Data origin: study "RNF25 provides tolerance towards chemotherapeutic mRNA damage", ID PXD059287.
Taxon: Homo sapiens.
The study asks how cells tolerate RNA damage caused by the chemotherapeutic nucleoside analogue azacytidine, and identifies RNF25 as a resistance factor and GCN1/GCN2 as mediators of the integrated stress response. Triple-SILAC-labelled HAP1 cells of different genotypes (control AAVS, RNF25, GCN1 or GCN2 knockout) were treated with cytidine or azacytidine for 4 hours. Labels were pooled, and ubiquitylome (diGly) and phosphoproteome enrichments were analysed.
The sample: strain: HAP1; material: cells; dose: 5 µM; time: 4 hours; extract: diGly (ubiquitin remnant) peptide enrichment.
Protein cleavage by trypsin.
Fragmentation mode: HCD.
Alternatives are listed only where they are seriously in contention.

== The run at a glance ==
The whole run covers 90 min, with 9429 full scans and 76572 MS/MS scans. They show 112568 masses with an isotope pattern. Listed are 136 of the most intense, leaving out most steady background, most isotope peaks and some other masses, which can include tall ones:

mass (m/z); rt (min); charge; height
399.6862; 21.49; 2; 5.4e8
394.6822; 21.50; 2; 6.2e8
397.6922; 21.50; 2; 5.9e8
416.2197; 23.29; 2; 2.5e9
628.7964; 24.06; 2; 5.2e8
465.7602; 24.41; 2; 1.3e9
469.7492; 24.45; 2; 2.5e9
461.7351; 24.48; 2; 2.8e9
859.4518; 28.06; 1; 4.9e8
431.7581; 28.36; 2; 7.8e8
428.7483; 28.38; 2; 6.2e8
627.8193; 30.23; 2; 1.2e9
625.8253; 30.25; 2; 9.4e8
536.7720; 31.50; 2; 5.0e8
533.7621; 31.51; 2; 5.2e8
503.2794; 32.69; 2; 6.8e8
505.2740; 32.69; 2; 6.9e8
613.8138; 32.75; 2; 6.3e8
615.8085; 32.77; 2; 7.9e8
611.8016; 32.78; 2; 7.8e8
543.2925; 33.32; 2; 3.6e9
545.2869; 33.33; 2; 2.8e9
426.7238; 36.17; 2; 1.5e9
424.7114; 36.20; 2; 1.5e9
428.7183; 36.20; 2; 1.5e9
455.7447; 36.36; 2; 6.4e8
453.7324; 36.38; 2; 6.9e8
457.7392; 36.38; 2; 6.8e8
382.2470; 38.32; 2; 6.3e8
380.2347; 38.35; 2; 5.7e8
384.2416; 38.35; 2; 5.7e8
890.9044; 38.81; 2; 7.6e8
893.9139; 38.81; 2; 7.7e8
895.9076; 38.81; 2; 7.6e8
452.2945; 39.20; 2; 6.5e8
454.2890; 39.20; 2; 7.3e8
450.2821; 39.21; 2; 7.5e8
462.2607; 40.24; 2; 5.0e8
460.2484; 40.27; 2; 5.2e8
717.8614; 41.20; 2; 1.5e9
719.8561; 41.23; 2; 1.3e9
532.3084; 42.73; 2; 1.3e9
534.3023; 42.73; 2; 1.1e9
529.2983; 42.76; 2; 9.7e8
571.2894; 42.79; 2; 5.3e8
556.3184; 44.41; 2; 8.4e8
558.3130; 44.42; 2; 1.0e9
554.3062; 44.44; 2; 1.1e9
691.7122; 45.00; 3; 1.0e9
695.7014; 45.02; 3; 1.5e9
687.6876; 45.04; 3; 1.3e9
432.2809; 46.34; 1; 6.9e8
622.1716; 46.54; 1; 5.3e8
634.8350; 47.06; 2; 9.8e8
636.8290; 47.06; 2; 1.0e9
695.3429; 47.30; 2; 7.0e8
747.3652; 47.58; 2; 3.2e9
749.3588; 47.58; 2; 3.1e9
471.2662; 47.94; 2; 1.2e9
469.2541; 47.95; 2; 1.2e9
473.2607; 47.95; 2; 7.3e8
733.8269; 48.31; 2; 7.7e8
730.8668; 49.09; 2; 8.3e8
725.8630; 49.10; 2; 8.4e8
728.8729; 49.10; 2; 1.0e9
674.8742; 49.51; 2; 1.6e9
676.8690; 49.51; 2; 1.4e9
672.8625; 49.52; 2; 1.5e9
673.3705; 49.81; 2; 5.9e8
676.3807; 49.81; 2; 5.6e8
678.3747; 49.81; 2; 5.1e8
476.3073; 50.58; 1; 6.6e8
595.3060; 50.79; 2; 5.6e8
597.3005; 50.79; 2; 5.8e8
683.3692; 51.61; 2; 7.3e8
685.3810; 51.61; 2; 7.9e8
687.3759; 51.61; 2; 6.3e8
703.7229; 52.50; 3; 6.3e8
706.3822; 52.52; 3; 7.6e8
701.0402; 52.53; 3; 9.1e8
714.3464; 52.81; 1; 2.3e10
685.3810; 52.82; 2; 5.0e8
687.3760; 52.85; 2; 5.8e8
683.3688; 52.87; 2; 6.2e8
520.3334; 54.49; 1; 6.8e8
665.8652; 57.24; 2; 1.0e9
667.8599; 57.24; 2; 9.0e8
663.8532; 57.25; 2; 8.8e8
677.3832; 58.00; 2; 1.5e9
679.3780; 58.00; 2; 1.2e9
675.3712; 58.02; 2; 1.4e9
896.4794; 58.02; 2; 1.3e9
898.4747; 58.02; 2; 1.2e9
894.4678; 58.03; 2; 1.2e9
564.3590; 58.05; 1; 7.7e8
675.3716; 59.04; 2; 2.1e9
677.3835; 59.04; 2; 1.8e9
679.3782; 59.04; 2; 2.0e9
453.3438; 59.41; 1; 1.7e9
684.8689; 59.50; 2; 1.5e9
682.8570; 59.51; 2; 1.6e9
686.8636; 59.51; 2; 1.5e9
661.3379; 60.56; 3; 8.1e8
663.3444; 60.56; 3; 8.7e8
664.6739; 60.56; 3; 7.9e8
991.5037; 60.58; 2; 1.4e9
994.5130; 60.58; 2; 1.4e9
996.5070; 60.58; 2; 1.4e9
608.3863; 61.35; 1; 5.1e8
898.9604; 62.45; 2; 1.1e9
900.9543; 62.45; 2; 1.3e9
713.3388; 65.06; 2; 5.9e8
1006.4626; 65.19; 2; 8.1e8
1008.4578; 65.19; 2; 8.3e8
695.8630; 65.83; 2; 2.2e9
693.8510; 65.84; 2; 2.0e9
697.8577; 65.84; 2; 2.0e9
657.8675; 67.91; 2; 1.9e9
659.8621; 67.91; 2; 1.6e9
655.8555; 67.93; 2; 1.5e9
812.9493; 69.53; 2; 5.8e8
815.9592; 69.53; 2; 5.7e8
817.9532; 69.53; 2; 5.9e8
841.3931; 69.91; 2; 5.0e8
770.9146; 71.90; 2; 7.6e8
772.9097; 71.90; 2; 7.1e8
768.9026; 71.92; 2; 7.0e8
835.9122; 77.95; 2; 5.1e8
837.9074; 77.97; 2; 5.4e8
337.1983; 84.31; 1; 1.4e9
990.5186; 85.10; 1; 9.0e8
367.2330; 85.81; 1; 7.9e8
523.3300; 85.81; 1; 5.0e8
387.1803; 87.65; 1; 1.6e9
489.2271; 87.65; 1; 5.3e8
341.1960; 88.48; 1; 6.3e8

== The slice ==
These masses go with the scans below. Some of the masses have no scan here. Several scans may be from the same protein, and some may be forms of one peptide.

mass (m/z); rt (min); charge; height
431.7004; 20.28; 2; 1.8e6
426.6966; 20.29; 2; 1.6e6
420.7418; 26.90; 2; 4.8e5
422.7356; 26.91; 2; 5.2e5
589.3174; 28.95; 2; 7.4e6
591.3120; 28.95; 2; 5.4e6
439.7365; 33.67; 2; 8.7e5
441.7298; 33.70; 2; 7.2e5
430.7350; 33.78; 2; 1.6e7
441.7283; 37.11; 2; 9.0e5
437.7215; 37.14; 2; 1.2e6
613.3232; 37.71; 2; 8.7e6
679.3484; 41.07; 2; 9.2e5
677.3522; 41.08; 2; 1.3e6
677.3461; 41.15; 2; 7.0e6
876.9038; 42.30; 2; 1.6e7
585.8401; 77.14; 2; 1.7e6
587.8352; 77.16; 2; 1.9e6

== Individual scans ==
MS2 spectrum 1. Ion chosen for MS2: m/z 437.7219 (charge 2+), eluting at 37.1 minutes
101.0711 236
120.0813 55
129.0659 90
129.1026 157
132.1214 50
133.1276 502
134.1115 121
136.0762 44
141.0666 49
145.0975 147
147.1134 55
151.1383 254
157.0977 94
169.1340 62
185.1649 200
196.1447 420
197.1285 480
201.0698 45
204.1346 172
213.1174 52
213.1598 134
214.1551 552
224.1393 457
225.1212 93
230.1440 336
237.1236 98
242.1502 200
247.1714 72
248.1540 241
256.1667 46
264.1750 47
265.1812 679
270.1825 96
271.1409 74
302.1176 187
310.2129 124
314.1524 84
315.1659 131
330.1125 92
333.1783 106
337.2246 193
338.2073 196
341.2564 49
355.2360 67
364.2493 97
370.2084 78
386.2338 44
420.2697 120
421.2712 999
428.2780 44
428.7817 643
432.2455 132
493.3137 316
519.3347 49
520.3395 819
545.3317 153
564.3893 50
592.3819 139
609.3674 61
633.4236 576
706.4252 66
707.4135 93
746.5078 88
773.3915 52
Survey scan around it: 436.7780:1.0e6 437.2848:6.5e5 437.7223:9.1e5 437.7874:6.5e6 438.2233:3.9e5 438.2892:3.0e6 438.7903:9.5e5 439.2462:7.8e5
First choice: TC[+125.0477]IVEGK
Estimated probability: 90%
Other contenders: -
Source protein: Transcription factor SOX-13 (SOX13, Q9UN79)
Fragment annotation:
302.1176,a2
204.1346,y2
129.1026,y1-H2O
545.3317,y5
432.2455,y4
315.1659,y3-H2O
333.1783,y3
330.1125,b2
147.1134,y1
773.3915,y6

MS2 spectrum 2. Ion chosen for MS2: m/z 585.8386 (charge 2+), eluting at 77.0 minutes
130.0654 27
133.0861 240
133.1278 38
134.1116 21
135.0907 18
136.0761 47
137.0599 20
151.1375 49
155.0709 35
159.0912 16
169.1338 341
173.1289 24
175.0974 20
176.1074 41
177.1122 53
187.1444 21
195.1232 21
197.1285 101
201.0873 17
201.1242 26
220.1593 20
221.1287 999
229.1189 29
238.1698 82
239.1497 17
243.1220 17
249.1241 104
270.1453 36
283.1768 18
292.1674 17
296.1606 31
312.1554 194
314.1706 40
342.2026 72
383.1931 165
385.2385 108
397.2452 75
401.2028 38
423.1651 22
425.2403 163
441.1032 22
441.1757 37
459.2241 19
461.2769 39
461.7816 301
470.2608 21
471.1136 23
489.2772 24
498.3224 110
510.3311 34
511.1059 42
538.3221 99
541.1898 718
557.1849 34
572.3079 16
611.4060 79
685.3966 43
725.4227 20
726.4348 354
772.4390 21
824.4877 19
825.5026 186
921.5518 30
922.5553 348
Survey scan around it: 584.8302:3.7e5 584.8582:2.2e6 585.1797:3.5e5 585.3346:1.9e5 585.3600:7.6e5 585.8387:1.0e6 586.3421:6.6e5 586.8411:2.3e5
First choice: TFPVDILFSK[+4.0251]
Estimated probability: 99%
Other contenders: -
Source protein: Pre-mRNA-splicing factor ATP-dependent RNA helicase PRP16 (DHX38, Q92620)
Fragment annotation:
221.1287,a2
726.4348,y6
922.5553,y8
169.1338,int. PV-CO
461.7816,y8^2+
312.1554,int. PVD
825.5026,y7
425.2403,int. PVDI
498.3224,y4
385.2385,y3
249.1241,b2
197.1285,int. PV
538.3221,int. PVDIL
238.1698,y2
611.4060,y5
342.2026,int. DIL
151.1375,y1
685.3966,int. PVDILF
461.2769,int. ILFS
133.1278,y1-H2O
229.1189,int. DI
201.1242,int. DI-CO
134.1116,y1-NH3
220.1593,y2-H2O
459.2241,int. FPVD

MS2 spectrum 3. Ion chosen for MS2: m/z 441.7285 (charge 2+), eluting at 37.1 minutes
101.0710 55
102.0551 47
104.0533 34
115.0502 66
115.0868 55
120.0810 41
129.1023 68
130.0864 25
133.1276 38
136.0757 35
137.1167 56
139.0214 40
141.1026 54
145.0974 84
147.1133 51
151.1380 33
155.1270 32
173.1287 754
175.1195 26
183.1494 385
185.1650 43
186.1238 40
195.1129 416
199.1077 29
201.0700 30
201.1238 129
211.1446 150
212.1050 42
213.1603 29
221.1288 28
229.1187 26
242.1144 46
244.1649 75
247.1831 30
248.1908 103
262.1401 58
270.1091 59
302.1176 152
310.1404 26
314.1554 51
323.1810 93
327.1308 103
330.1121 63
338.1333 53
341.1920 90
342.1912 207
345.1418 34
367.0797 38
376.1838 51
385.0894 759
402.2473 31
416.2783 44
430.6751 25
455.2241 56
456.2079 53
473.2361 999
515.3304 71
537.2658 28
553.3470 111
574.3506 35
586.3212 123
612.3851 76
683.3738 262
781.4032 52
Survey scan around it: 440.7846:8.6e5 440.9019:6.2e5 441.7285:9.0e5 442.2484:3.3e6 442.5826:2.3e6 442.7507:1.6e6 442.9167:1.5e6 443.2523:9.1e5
First choice: TC[+125.0477]IVEGK[+8.0142]
Estimated probability: 50%
Other contenders: -
Source protein: Transcription factor SOX-13 (SOX13, Q9UN79), if the peptide is right
Fragment annotation:
302.1176,a2
553.3470,y5
323.1810,y3-H2O
341.1920,y3
330.1121,b2
137.1167,y1-H2O
781.4032,y6
102.0551,E immonium
155.1270,y1

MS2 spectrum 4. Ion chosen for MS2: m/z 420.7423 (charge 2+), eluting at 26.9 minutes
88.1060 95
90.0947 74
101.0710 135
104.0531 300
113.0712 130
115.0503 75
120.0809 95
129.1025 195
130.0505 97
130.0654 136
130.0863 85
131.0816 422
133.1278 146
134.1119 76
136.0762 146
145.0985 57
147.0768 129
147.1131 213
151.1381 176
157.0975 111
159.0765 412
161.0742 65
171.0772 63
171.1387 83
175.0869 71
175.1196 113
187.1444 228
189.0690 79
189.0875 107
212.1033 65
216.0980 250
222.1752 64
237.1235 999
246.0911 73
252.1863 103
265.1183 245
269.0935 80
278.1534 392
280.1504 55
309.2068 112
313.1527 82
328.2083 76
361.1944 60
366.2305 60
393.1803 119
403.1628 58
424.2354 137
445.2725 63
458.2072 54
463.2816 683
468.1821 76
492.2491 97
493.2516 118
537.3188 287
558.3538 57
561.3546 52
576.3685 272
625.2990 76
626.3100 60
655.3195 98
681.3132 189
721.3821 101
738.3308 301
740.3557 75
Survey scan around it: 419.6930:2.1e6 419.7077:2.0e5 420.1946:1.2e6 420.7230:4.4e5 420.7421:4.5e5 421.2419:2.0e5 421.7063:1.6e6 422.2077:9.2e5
First choice: TYIPNTK[+4.0251]
Estimated probability: 99%
Other contenders: -
Source protein: Calcium-binding and coiled-coil domain-containing protein 1 (CALCOCO1, Q9P1Z2)
Fragment annotation:
237.1235,a2
463.2816,y4
576.3685,y5
265.1183,b2
151.1381,y1
136.0762,Y immonium
133.1278,y1-H2O
252.1863,y2
313.1527,int. PNT
134.1119,y1-NH3
445.2725,y4-H2O
366.2305,y3
558.3538,y5-H2O

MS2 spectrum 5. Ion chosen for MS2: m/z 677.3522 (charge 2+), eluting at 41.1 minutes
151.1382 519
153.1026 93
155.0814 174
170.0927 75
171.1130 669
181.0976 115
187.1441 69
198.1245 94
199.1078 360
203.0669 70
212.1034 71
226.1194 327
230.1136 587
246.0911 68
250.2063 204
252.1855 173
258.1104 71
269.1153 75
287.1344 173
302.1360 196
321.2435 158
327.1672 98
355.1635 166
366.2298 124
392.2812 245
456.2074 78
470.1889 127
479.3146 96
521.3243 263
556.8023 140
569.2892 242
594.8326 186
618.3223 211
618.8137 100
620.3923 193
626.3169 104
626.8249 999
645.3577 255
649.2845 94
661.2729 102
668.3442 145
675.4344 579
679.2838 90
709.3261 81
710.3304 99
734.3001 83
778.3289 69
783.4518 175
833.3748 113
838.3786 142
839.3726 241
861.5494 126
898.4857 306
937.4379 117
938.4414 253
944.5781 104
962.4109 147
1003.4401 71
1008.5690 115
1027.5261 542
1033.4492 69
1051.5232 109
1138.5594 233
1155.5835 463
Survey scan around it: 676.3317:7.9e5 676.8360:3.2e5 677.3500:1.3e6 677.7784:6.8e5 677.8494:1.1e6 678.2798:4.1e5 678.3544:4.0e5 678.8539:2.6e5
First choice: TPQEDYVEAAVK[+4.0251]
Estimated probability: 90%
Other contenders: -
Source protein: Pre-mRNA-splicing factor ATP-dependent RNA helicase PRP16 (DHX38, Q92620)
Fragment annotation:
626.8249,y11^2+
171.1130,a2
230.1136,int. QE-CO
1027.5261,y9
151.1382,y1
1155.5835,y10
199.1078,b2
226.1194,int. PQ
898.4857,y8
521.3243,y5
392.2812,y4
569.2892,y10-H2O^2+
1138.5594,y10-NH3
250.2063,y2
620.3923,y6
783.4518,y7
355.1635,int. PQE
321.2435,y3
962.4109,b8
668.3442,p-H2O^2+
470.1889,int. PQED
181.0976,b2-H2O
833.3748,b7
327.1672,b3
198.1245,int. PQ-CO
734.3001,b6
456.2074,b4
258.1104,int. QE
1033.4492,b9

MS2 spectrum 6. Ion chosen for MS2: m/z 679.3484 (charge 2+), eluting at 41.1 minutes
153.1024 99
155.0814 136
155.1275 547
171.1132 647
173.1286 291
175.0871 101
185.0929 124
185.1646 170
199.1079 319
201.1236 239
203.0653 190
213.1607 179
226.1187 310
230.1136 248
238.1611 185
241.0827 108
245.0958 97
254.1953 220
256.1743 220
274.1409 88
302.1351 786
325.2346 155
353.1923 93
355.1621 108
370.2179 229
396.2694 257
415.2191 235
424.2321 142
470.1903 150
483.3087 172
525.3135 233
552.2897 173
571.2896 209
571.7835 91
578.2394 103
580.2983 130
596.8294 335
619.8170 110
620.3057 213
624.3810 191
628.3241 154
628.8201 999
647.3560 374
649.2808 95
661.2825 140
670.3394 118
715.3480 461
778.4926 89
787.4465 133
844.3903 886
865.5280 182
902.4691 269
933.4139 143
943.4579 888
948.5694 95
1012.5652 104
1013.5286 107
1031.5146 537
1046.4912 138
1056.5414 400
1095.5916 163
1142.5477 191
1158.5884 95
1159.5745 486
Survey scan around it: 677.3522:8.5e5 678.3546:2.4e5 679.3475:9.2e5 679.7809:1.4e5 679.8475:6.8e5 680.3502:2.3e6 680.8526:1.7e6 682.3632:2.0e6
Against scan 5, the neutral mass is about 3.99 Da heavier. The peaks in common include scan 5's b2. Shifted by that mass: scan 5's y1 to 155.1275, y2 to 254.1953, y3 to 325.2346, y4 to 396.2694, y5 to 525.3135.
First choice: TPQEDYVEAAVK[+8.0142]
Estimated probability: 90%
Other contenders: -
Source protein: Pre-mRNA-splicing factor ATP-dependent RNA helicase PRP16 (DHX38, Q92620)
Fragment annotation:
628.8201,y11^2+
171.1132,a2
155.1275,y1
1031.5146,y9
1159.5745,y10
199.1079,b2
902.4691,y8
396.2694,y4
525.3135,y5
254.1953,y2
620.3057,y11-NH3^2+
571.2896,y10-H2O^2+
624.3810,y6
1142.5477,y10-NH3
325.2346,y3
470.1903,int. PQED
787.4465,y7
670.3394,p-H2O^2+
619.8170,y11-H2O^2+
355.1621,int. PQE
571.7835,y10-NH3^2+

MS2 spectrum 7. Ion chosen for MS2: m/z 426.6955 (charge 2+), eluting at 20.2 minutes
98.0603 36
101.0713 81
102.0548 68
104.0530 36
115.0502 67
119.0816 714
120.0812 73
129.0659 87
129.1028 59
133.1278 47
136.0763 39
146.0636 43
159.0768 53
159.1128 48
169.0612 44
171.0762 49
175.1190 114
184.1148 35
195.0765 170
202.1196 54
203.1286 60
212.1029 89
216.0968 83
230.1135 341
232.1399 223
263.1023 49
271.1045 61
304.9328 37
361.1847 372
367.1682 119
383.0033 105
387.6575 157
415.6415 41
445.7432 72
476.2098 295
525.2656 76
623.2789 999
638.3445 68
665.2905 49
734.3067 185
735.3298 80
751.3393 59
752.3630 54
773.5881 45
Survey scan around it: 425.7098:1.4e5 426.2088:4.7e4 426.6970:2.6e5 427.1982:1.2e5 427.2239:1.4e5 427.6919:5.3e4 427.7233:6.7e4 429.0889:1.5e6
First choice: TQFDEGR
Estimated probability: 99%
Other contenders: -
Source protein: Liprin-beta-1 (PPFIBP1, Q86W92)
Fragment annotation:
623.2789,y5
361.1847,y3
230.1135,b2
476.2098,y4
232.1399,y2
734.3067,y6-NH3
367.1682,y6-H2O^2+
175.1190,y1
212.1029,b2-H2O
101.0713,Q immonium
120.0812,F immonium
102.0548,E immonium
751.3393,y6
202.1196,a2
263.1023,int. FD

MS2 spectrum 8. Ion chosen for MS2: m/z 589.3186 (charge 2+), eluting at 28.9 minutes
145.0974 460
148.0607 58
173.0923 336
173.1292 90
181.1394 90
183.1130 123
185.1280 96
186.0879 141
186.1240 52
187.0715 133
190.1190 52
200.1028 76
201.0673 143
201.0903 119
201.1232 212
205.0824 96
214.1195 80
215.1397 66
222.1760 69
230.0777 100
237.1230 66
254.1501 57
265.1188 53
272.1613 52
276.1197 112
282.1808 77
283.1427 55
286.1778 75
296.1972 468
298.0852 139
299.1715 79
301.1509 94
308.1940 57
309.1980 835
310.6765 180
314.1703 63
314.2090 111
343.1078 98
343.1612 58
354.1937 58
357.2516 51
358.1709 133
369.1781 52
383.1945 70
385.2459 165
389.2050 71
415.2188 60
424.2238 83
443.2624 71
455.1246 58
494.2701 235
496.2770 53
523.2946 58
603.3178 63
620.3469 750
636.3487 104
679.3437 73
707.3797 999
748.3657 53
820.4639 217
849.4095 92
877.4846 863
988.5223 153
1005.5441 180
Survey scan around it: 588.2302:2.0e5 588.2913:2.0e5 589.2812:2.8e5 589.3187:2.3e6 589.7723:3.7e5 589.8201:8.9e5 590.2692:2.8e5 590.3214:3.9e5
First choice: TAQGLSPVDQR[+6.0201]
Estimated probability: 99%
Other contenders: -
Source protein: E3 ubiquitin-protein ligase TRIM33 (TRIM33, Q9UPN9)
Fragment annotation:
707.3797,y6
877.4846,y8
309.1980,y2
620.3469,y5
145.0974,a2
173.0923,b2
494.2701,y9-H2O^2+
820.4639,y7
201.1232,int. LS
310.6765,y5^2+
1005.5441,y9
988.5223,y9-NH3
186.0879,int. QG
358.1709,b4
183.1130,int. LS-H2O
301.1509,b3
173.1292,int. LS-CO
181.1394,y1
424.2238,y3
299.1715,int. QGL
200.1028,int. AQ
603.3178,y5-NH3
343.1612,int. VDQ
354.1937,y6^2+
523.2946,y4
283.1427,b3-H2O

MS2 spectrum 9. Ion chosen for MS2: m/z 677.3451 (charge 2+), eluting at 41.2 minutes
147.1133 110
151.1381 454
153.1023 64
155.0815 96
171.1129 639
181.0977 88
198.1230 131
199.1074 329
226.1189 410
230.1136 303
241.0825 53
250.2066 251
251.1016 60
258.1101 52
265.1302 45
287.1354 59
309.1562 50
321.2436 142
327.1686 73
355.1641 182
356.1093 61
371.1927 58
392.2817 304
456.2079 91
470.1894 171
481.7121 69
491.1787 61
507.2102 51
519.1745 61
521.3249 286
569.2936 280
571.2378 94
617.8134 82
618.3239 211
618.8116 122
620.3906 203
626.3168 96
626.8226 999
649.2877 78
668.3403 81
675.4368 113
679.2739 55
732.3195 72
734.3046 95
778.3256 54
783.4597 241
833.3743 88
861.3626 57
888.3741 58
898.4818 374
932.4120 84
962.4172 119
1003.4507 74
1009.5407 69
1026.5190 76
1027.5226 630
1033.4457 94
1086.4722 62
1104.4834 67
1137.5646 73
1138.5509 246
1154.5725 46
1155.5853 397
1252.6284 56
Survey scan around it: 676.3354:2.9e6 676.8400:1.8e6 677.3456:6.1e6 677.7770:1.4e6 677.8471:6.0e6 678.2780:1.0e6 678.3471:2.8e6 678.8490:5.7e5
The same precursor as scan 5 and at about the same time. The peaks in common include that scan's y4, y5, y6, y7, y8, y9, y10 and y11^2+.
First choice: TPQEDYVEAAVK[+4.0251]
Estimated probability: 99%
Other contenders: -
Source protein: Pre-mRNA-splicing factor ATP-dependent RNA helicase PRP16 (DHX38, Q92620)
Fragment annotation:
626.8226,y11^2+
171.1129,a2
1027.5226,y9
151.1381,y1
226.1189,int. PQ
1155.5853,y10
898.4818,y8
199.1074,b2
392.2817,y4
230.1136,int. QE-CO
521.3249,y5
569.2936,y10-H2O^2+
250.2066,y2
1138.5509,y10-NH3
783.4597,y7
620.3906,y6
355.1641,int. PQE
470.1894,int. PQED
321.2436,y3
198.1230,int. PQ-CO
962.4172,b8
734.3046,b6
1033.4457,b9
571.2378,b5
456.2079,b4
181.0977,b2-H2O
833.3743,b7
617.8134,y11-H2O^2+
668.3403,p-H2O^2+
1137.5646,y10-H2O
327.1686,b3
732.3195,int. PQEDYV
1104.4834,b10
1086.4722,b10-H2O
371.1927,int. VEAA
1252.6284,y11
258.1101,int. QE
507.2102,int. EDYV
309.1562,b3-H2O

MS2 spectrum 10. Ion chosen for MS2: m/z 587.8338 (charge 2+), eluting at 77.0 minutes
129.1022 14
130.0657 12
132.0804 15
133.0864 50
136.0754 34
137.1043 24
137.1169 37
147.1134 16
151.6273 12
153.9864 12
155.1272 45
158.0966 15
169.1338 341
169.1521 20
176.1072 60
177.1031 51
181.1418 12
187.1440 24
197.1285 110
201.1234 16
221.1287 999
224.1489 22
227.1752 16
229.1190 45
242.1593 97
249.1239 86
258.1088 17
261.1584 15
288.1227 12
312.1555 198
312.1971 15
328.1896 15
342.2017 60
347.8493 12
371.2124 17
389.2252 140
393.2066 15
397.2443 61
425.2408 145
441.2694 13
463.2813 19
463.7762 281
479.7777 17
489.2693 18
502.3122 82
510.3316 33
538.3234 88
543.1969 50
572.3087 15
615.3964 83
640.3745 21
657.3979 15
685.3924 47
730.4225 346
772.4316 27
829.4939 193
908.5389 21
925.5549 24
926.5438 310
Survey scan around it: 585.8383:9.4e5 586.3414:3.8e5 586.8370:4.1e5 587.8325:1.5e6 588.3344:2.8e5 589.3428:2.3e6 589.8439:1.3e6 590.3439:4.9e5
Against scan 2, the neutral mass is about 3.99 Da heavier. Shared peaks include scan 2's b2. Moved by the same mass: scan 2's y1 to 155.1272, y2 to 242.1593, y3 to 389.2252, y4 to 502.3122, y5 to 615.3964.
First choice: TFPVDILFSK[+8.0142]
Estimated probability: 99%
Other contenders: -
Source protein: Pre-mRNA-splicing factor ATP-dependent RNA helicase PRP16 (DHX38, Q92620)
Fragment annotation:
221.1287,a2
730.4225,y6
169.1338,int. PV-CO
926.5438,y8
463.7762,y8^2+
312.1555,int. PVD
829.4939,y7
425.2408,int. PVDI
389.2252,y3
197.1285,int. PV
242.1593,y2
538.3234,int. PVDIL
249.1239,b2
615.3964,y5
502.3122,y4
342.2017,int. DIL
685.3924,int. PVDILF
155.1272,y1
229.1190,int. DI
137.1169,y1-H2O
224.1489,y2-H2O
908.5389,y8-H2O
489.2693,int. DILF
227.1752,int. IL
201.1234,int. DI-CO
261.1584,int. LF
328.1896,int. VDI
441.2694,int. VDIL

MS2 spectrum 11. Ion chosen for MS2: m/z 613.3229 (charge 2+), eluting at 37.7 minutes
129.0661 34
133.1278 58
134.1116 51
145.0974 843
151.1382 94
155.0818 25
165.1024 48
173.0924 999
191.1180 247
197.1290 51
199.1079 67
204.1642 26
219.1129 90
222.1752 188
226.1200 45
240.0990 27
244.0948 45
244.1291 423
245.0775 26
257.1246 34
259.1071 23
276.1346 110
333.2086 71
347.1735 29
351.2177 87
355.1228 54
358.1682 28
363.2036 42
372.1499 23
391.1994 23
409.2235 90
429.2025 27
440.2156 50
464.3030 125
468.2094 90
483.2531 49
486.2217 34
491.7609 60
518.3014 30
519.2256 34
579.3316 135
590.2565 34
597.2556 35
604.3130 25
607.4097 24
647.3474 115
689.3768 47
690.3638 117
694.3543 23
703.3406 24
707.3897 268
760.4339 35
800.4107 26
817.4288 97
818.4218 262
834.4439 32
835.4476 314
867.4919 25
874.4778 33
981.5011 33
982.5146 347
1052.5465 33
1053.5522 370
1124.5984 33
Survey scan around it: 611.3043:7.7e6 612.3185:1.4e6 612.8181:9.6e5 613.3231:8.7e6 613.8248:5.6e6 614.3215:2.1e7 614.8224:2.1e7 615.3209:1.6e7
First choice: TAAFQQDLEAK[+4.0251]
Estimated probability: 99%
Other contenders: -
Source protein: Coiled-coil domain-containing protein 127 (CCDC127, Q96BQ5)
Fragment annotation:
173.0924,b2
145.0974,a2
244.1291,b3
1053.5522,y9
982.5146,y8
835.4476,y7
707.3897,y6
818.4218,y7-NH3
191.1180,int. AF-CO
222.1752,y2
579.3316,y5
464.3030,y4
690.3638,y6-NH3
276.1346,int. FQ
817.4288,y7-H2O
151.1382,y1
409.2235,y7-H2O^2+
219.1129,int. AF
351.2177,y3
333.2086,y3-H2O
491.7609,y8^2+
133.1278,y1-H2O
134.1116,y1-NH3
483.2531,y8-NH3^2+
689.3768,y6-H2O
226.1200,b3-H2O
244.0948,int. QD
363.2036,a4
257.1246,int. QQ
486.2217,int. QDLE
1124.5984,y10
347.1735,int. AFQ
204.1642,y2-H2O
604.3130,p-H2O^2+
155.0818,b2-H2O
372.1499,int. QQD
391.1994,b4

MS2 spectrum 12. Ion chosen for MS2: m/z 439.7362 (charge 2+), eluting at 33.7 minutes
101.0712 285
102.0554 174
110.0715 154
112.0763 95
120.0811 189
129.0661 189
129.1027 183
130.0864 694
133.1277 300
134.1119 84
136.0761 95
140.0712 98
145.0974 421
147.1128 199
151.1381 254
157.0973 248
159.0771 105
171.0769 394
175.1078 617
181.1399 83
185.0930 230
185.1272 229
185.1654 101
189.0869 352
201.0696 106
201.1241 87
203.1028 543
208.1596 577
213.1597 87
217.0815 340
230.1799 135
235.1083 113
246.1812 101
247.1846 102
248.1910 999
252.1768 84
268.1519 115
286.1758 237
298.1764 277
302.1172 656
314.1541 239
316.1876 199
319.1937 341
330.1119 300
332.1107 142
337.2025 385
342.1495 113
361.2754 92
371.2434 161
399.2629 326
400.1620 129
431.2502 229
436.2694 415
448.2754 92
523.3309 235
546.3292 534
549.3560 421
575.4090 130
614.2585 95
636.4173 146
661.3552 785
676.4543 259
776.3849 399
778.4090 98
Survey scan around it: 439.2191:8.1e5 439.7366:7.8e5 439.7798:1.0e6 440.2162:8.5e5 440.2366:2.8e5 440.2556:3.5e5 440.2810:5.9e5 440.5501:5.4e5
Compared with scan 1, the neutral mass is about 4.03 Da heavier. Shared peaks include that scan's b2. Moved by the same mass: that scan's y1 to 151.1381, y2 to 208.1596, y3 to 337.2025, y4 to 436.2694, y5 to 549.3560.
First choice: TC[+125.0477]IVEGK[+4.0251]
Estimated probability: 85%
Other contenders: -
Source protein: Transcription factor SOX-13 (SOX13, Q9UN79)
Fragment annotation:
302.1172,a2
208.1596,y2
549.3560,y5
436.2694,y4
337.2025,y3
319.1937,y3-H2O
330.1119,b2
133.1277,y1-H2O
151.1381,y1
102.0554,E immonium
134.1119,y1-NH3

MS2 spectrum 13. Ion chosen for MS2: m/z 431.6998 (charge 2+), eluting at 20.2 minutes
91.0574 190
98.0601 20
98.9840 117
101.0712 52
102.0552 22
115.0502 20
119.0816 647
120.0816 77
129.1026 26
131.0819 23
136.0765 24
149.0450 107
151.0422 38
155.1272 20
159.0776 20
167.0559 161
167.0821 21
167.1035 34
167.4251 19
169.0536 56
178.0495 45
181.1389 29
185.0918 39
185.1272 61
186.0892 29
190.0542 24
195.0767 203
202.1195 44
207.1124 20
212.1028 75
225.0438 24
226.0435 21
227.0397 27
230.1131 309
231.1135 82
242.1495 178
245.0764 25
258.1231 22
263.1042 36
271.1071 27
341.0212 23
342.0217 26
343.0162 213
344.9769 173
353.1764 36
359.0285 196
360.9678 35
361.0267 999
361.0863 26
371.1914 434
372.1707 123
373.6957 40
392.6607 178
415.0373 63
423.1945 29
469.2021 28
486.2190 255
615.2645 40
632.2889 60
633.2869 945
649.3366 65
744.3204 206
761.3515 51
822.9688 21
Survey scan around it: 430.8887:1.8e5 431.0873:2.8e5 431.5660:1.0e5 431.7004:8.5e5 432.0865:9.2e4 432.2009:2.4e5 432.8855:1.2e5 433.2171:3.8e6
Relative to scan 7, the neutral mass is about 10.01 Da heavier. Shared peaks include scan 7's b2. Moved by the same mass: scan 7's y1 to 185.1272, y2 to 242.1495, y3 to 371.1914, y4 to 486.2190, y5 to 633.2869.
First choice: TQFDEGR[+10.0083]
Estimated probability: 99%
Other contenders: -
Source protein: Liprin-beta-1 (PPFIBP1, Q86W92)
Fragment annotation:
633.2869,y5
371.1914,y3
230.1131,b2
486.2190,y4
744.3204,y6-NH3
242.1495,y2
372.1707,y6-H2O^2+
120.0816,F immonium
212.1028,b2-H2O
185.1272,y1
101.0712,Q immonium
761.3515,y6
202.1195,a2
102.0552,E immonium

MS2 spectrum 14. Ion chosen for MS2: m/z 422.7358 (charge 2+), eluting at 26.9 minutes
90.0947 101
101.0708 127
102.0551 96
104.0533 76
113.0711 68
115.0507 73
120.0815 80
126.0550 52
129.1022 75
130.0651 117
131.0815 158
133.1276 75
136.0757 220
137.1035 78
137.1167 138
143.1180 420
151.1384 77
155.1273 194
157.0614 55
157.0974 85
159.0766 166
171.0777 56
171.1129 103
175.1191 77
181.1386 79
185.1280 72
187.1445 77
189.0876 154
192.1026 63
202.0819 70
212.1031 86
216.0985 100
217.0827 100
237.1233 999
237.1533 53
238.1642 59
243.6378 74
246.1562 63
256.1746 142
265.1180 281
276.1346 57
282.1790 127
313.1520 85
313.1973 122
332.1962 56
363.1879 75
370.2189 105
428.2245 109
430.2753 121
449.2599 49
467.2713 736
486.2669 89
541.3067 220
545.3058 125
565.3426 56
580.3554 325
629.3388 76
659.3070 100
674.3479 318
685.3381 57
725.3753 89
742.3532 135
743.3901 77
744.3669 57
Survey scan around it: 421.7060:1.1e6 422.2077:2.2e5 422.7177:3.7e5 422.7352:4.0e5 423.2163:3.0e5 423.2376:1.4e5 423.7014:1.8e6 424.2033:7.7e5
Against scan 4, this peptide measures about 3.99 Da heavier. Shared peaks include that scan's b2. Shifted by that mass: that scan's y1 to 155.1273, y2 to 256.1746, y3 to 370.2189, y4 to 467.2713, y5 to 580.3554.
First choice: TYIPNTK[+8.0142]
Estimated probability: 99%
Other contenders: -
Source protein: Calcium-binding and coiled-coil domain-containing protein 1 (CALCOCO1, Q9P1Z2)
Fragment annotation:
237.1233,a2
467.2713,y4
580.3554,y5
265.1180,b2
136.0757,Y immonium
155.1273,y1
256.1746,y2
137.1167,y1-H2O
370.2189,y3
313.1520,int. PNT
238.1642,y2-H2O
449.2599,y4-H2O

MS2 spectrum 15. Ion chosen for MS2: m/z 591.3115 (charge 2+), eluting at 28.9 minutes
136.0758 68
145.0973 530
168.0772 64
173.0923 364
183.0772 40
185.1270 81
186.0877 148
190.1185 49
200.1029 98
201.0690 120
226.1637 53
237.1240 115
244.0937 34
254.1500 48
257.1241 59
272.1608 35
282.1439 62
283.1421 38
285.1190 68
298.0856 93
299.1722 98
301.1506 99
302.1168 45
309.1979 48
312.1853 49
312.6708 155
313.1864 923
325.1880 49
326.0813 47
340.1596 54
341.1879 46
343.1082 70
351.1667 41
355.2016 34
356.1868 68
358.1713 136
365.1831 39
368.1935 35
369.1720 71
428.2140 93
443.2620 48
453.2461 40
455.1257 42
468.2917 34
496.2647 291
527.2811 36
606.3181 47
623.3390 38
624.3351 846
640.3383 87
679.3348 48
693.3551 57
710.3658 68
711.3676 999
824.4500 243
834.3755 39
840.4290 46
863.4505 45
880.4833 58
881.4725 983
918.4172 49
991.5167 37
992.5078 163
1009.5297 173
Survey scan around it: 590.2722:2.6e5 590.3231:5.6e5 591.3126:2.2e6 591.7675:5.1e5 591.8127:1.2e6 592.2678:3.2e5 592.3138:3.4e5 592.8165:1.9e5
Against scan 8, the neutral mass is about 3.99 Da heavier. The peaks in common include scan 8's b2, b3 and b4. Shifted by that mass: that scan's y1 to 185.1270, y2 to 313.1864, y3 to 428.2140, y4 to 527.2811, y5 to 624.3351.
First choice: TAQGLSPVDQR[+10.0083]
Estimated probability: 99%
Other contenders: -
Source protein: E3 ubiquitin-protein ligase TRIM33 (TRIM33, Q9UPN9)
Fragment annotation:
711.3676,y6
881.4725,y8
313.1864,y2
624.3351,y5
145.0973,a2
173.0923,b2
496.2647,y9-H2O^2+
824.4500,y7
1009.5297,y9
992.5078,y9-NH3
312.6708,y5^2+
186.0877,int. QG
358.1713,b4
301.1506,b3
200.1029,int. AQ
299.1722,int. QGL
428.2140,y3
185.1270,y1
356.1868,y6^2+
257.1241,int. AQG
693.3551,y6-H2O
340.1596,b4-H2O
606.3181,y5-H2O
453.2461,b5-H2O
283.1421,b3-H2O
991.5167,y9-H2O
527.2811,y4
244.0937,int. DQ

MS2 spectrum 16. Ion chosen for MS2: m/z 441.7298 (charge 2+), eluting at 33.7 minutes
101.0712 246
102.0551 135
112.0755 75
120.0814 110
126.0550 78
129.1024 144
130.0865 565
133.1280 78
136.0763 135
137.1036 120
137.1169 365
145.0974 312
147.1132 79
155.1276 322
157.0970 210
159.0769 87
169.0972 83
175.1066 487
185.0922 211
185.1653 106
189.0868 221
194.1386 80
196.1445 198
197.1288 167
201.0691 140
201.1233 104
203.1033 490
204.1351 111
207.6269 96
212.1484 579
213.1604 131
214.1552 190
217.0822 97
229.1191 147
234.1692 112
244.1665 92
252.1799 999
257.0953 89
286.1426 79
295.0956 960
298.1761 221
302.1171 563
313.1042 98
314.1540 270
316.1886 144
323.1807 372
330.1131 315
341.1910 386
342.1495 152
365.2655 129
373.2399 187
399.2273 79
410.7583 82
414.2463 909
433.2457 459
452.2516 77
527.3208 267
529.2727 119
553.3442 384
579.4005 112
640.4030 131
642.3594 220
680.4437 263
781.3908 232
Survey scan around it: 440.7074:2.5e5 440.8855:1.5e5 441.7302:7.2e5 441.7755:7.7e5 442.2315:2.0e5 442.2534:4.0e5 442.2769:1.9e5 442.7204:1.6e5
Relative to scan 1, the neutral mass is about 8.02 Da heavier. Shared peaks include that scan's b2. Moved by the same mass: that scan's y1 to 155.1276, y2 to 212.1484, y3 to 341.1910, y5 to 553.3442, y6 to 781.3908.
First choice: TC[+125.0477]IVEGK[+8.0142]
Estimated probability: 80%
Other contenders: -
Source protein: Transcription factor SOX-13 (SOX13, Q9UN79), if the peptide is right
Fragment annotation:
212.1484,y2
302.1171,a2
341.1910,y3
553.3442,y5
323.1807,y3-H2O
137.1169,y1-H2O
155.1276,y1
330.1131,b2
781.3908,y6
102.0551,E immonium
194.1386,y2-H2O
286.1426,int. VEG
399.2273,int. IVEG

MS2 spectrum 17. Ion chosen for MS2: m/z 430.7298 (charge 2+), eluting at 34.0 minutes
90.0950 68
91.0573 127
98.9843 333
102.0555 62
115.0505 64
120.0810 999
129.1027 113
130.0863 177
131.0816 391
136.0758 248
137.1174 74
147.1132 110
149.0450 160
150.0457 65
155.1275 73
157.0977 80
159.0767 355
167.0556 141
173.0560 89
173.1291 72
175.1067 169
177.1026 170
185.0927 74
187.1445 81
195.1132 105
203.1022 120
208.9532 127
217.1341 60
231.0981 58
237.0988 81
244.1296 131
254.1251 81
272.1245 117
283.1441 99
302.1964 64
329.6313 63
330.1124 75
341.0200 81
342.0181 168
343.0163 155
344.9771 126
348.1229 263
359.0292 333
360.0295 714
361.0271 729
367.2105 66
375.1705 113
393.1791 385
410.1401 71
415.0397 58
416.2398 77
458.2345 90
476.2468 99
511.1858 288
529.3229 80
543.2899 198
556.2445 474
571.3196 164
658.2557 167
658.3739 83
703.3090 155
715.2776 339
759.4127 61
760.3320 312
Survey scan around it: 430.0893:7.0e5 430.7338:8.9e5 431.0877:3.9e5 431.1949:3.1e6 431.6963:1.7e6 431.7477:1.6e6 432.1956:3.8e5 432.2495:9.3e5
First choice: TTEINFK[+8.0142]
Estimated probability: 85%
Other contenders: -
Source protein: Cellular retinoic acid-binding protein 2 (CRABP2, P29373) (or a close relative)
Fragment annotation:
120.0810,F immonium
175.1067,a2
203.1022,b2
658.3739,y5
529.3229,y4
416.2398,y3
137.1174,y1-H2O
185.0927,b2-H2O
155.1275,y1
302.1964,y2
102.0555,E immonium
759.4127,y6

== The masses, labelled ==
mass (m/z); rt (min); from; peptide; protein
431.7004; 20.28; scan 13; TQFDEGR[+10.0083]; PPFIBP1
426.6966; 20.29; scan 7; TQFDEGR; PPFIBP1
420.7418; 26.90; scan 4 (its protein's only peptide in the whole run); TYIPNTK[+4.0251]; CALCOCO1 (rests on one peptide)
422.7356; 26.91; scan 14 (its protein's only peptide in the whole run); TYIPNTK[+8.0142]; CALCOCO1 (rests on one peptide)
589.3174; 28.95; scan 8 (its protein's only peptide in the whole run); TAQGLSPVDQR[+6.0201]; TRIM33 (rests on one peptide)
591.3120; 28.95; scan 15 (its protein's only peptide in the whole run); TAQGLSPVDQR[+10.0083]; TRIM33 (rests on one peptide)
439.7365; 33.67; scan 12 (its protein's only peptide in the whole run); TC[+125.0477]IVEGK[+4.0251]; SOX13 (rests on one peptide)
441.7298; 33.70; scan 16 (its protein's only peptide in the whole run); TC[+125.0477]IVEGK[+8.0142] (uncertain); SOX13, if the peptide is right (rests on one peptide)
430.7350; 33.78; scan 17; TTEINFK[+8.0142]; CRABP2 (or a close relative)
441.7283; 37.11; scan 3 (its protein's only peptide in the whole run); TC[+125.0477]IVEGK[+8.0142] (only a guess); SOX13, if the peptide is right (rests on one peptide)
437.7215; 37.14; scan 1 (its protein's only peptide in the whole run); TC[+125.0477]IVEGK; SOX13 (rests on one peptide)
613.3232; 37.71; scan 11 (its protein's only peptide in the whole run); TAAFQQDLEAK[+4.0251]; CCDC127 (rests on one peptide)
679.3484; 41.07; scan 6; TPQEDYVEAAVK[+8.0142]; DHX38
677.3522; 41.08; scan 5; TPQEDYVEAAVK[+4.0251]; DHX38
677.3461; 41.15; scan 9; TPQEDYVEAAVK[+4.0251]; DHX38
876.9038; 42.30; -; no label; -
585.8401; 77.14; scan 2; TFPVDILFSK[+4.0251]; DHX38
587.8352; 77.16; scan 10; TFPVDILFSK[+8.0142]; DHX38

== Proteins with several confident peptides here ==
- Scans 2, 5, 6, 9 and 10: 2 peptides of Pre-mRNA-splicing factor ATP-dependent RNA helicase PRP16 (DHX38, Q92620). These scans cover residues 708-729 of its 1227 residues.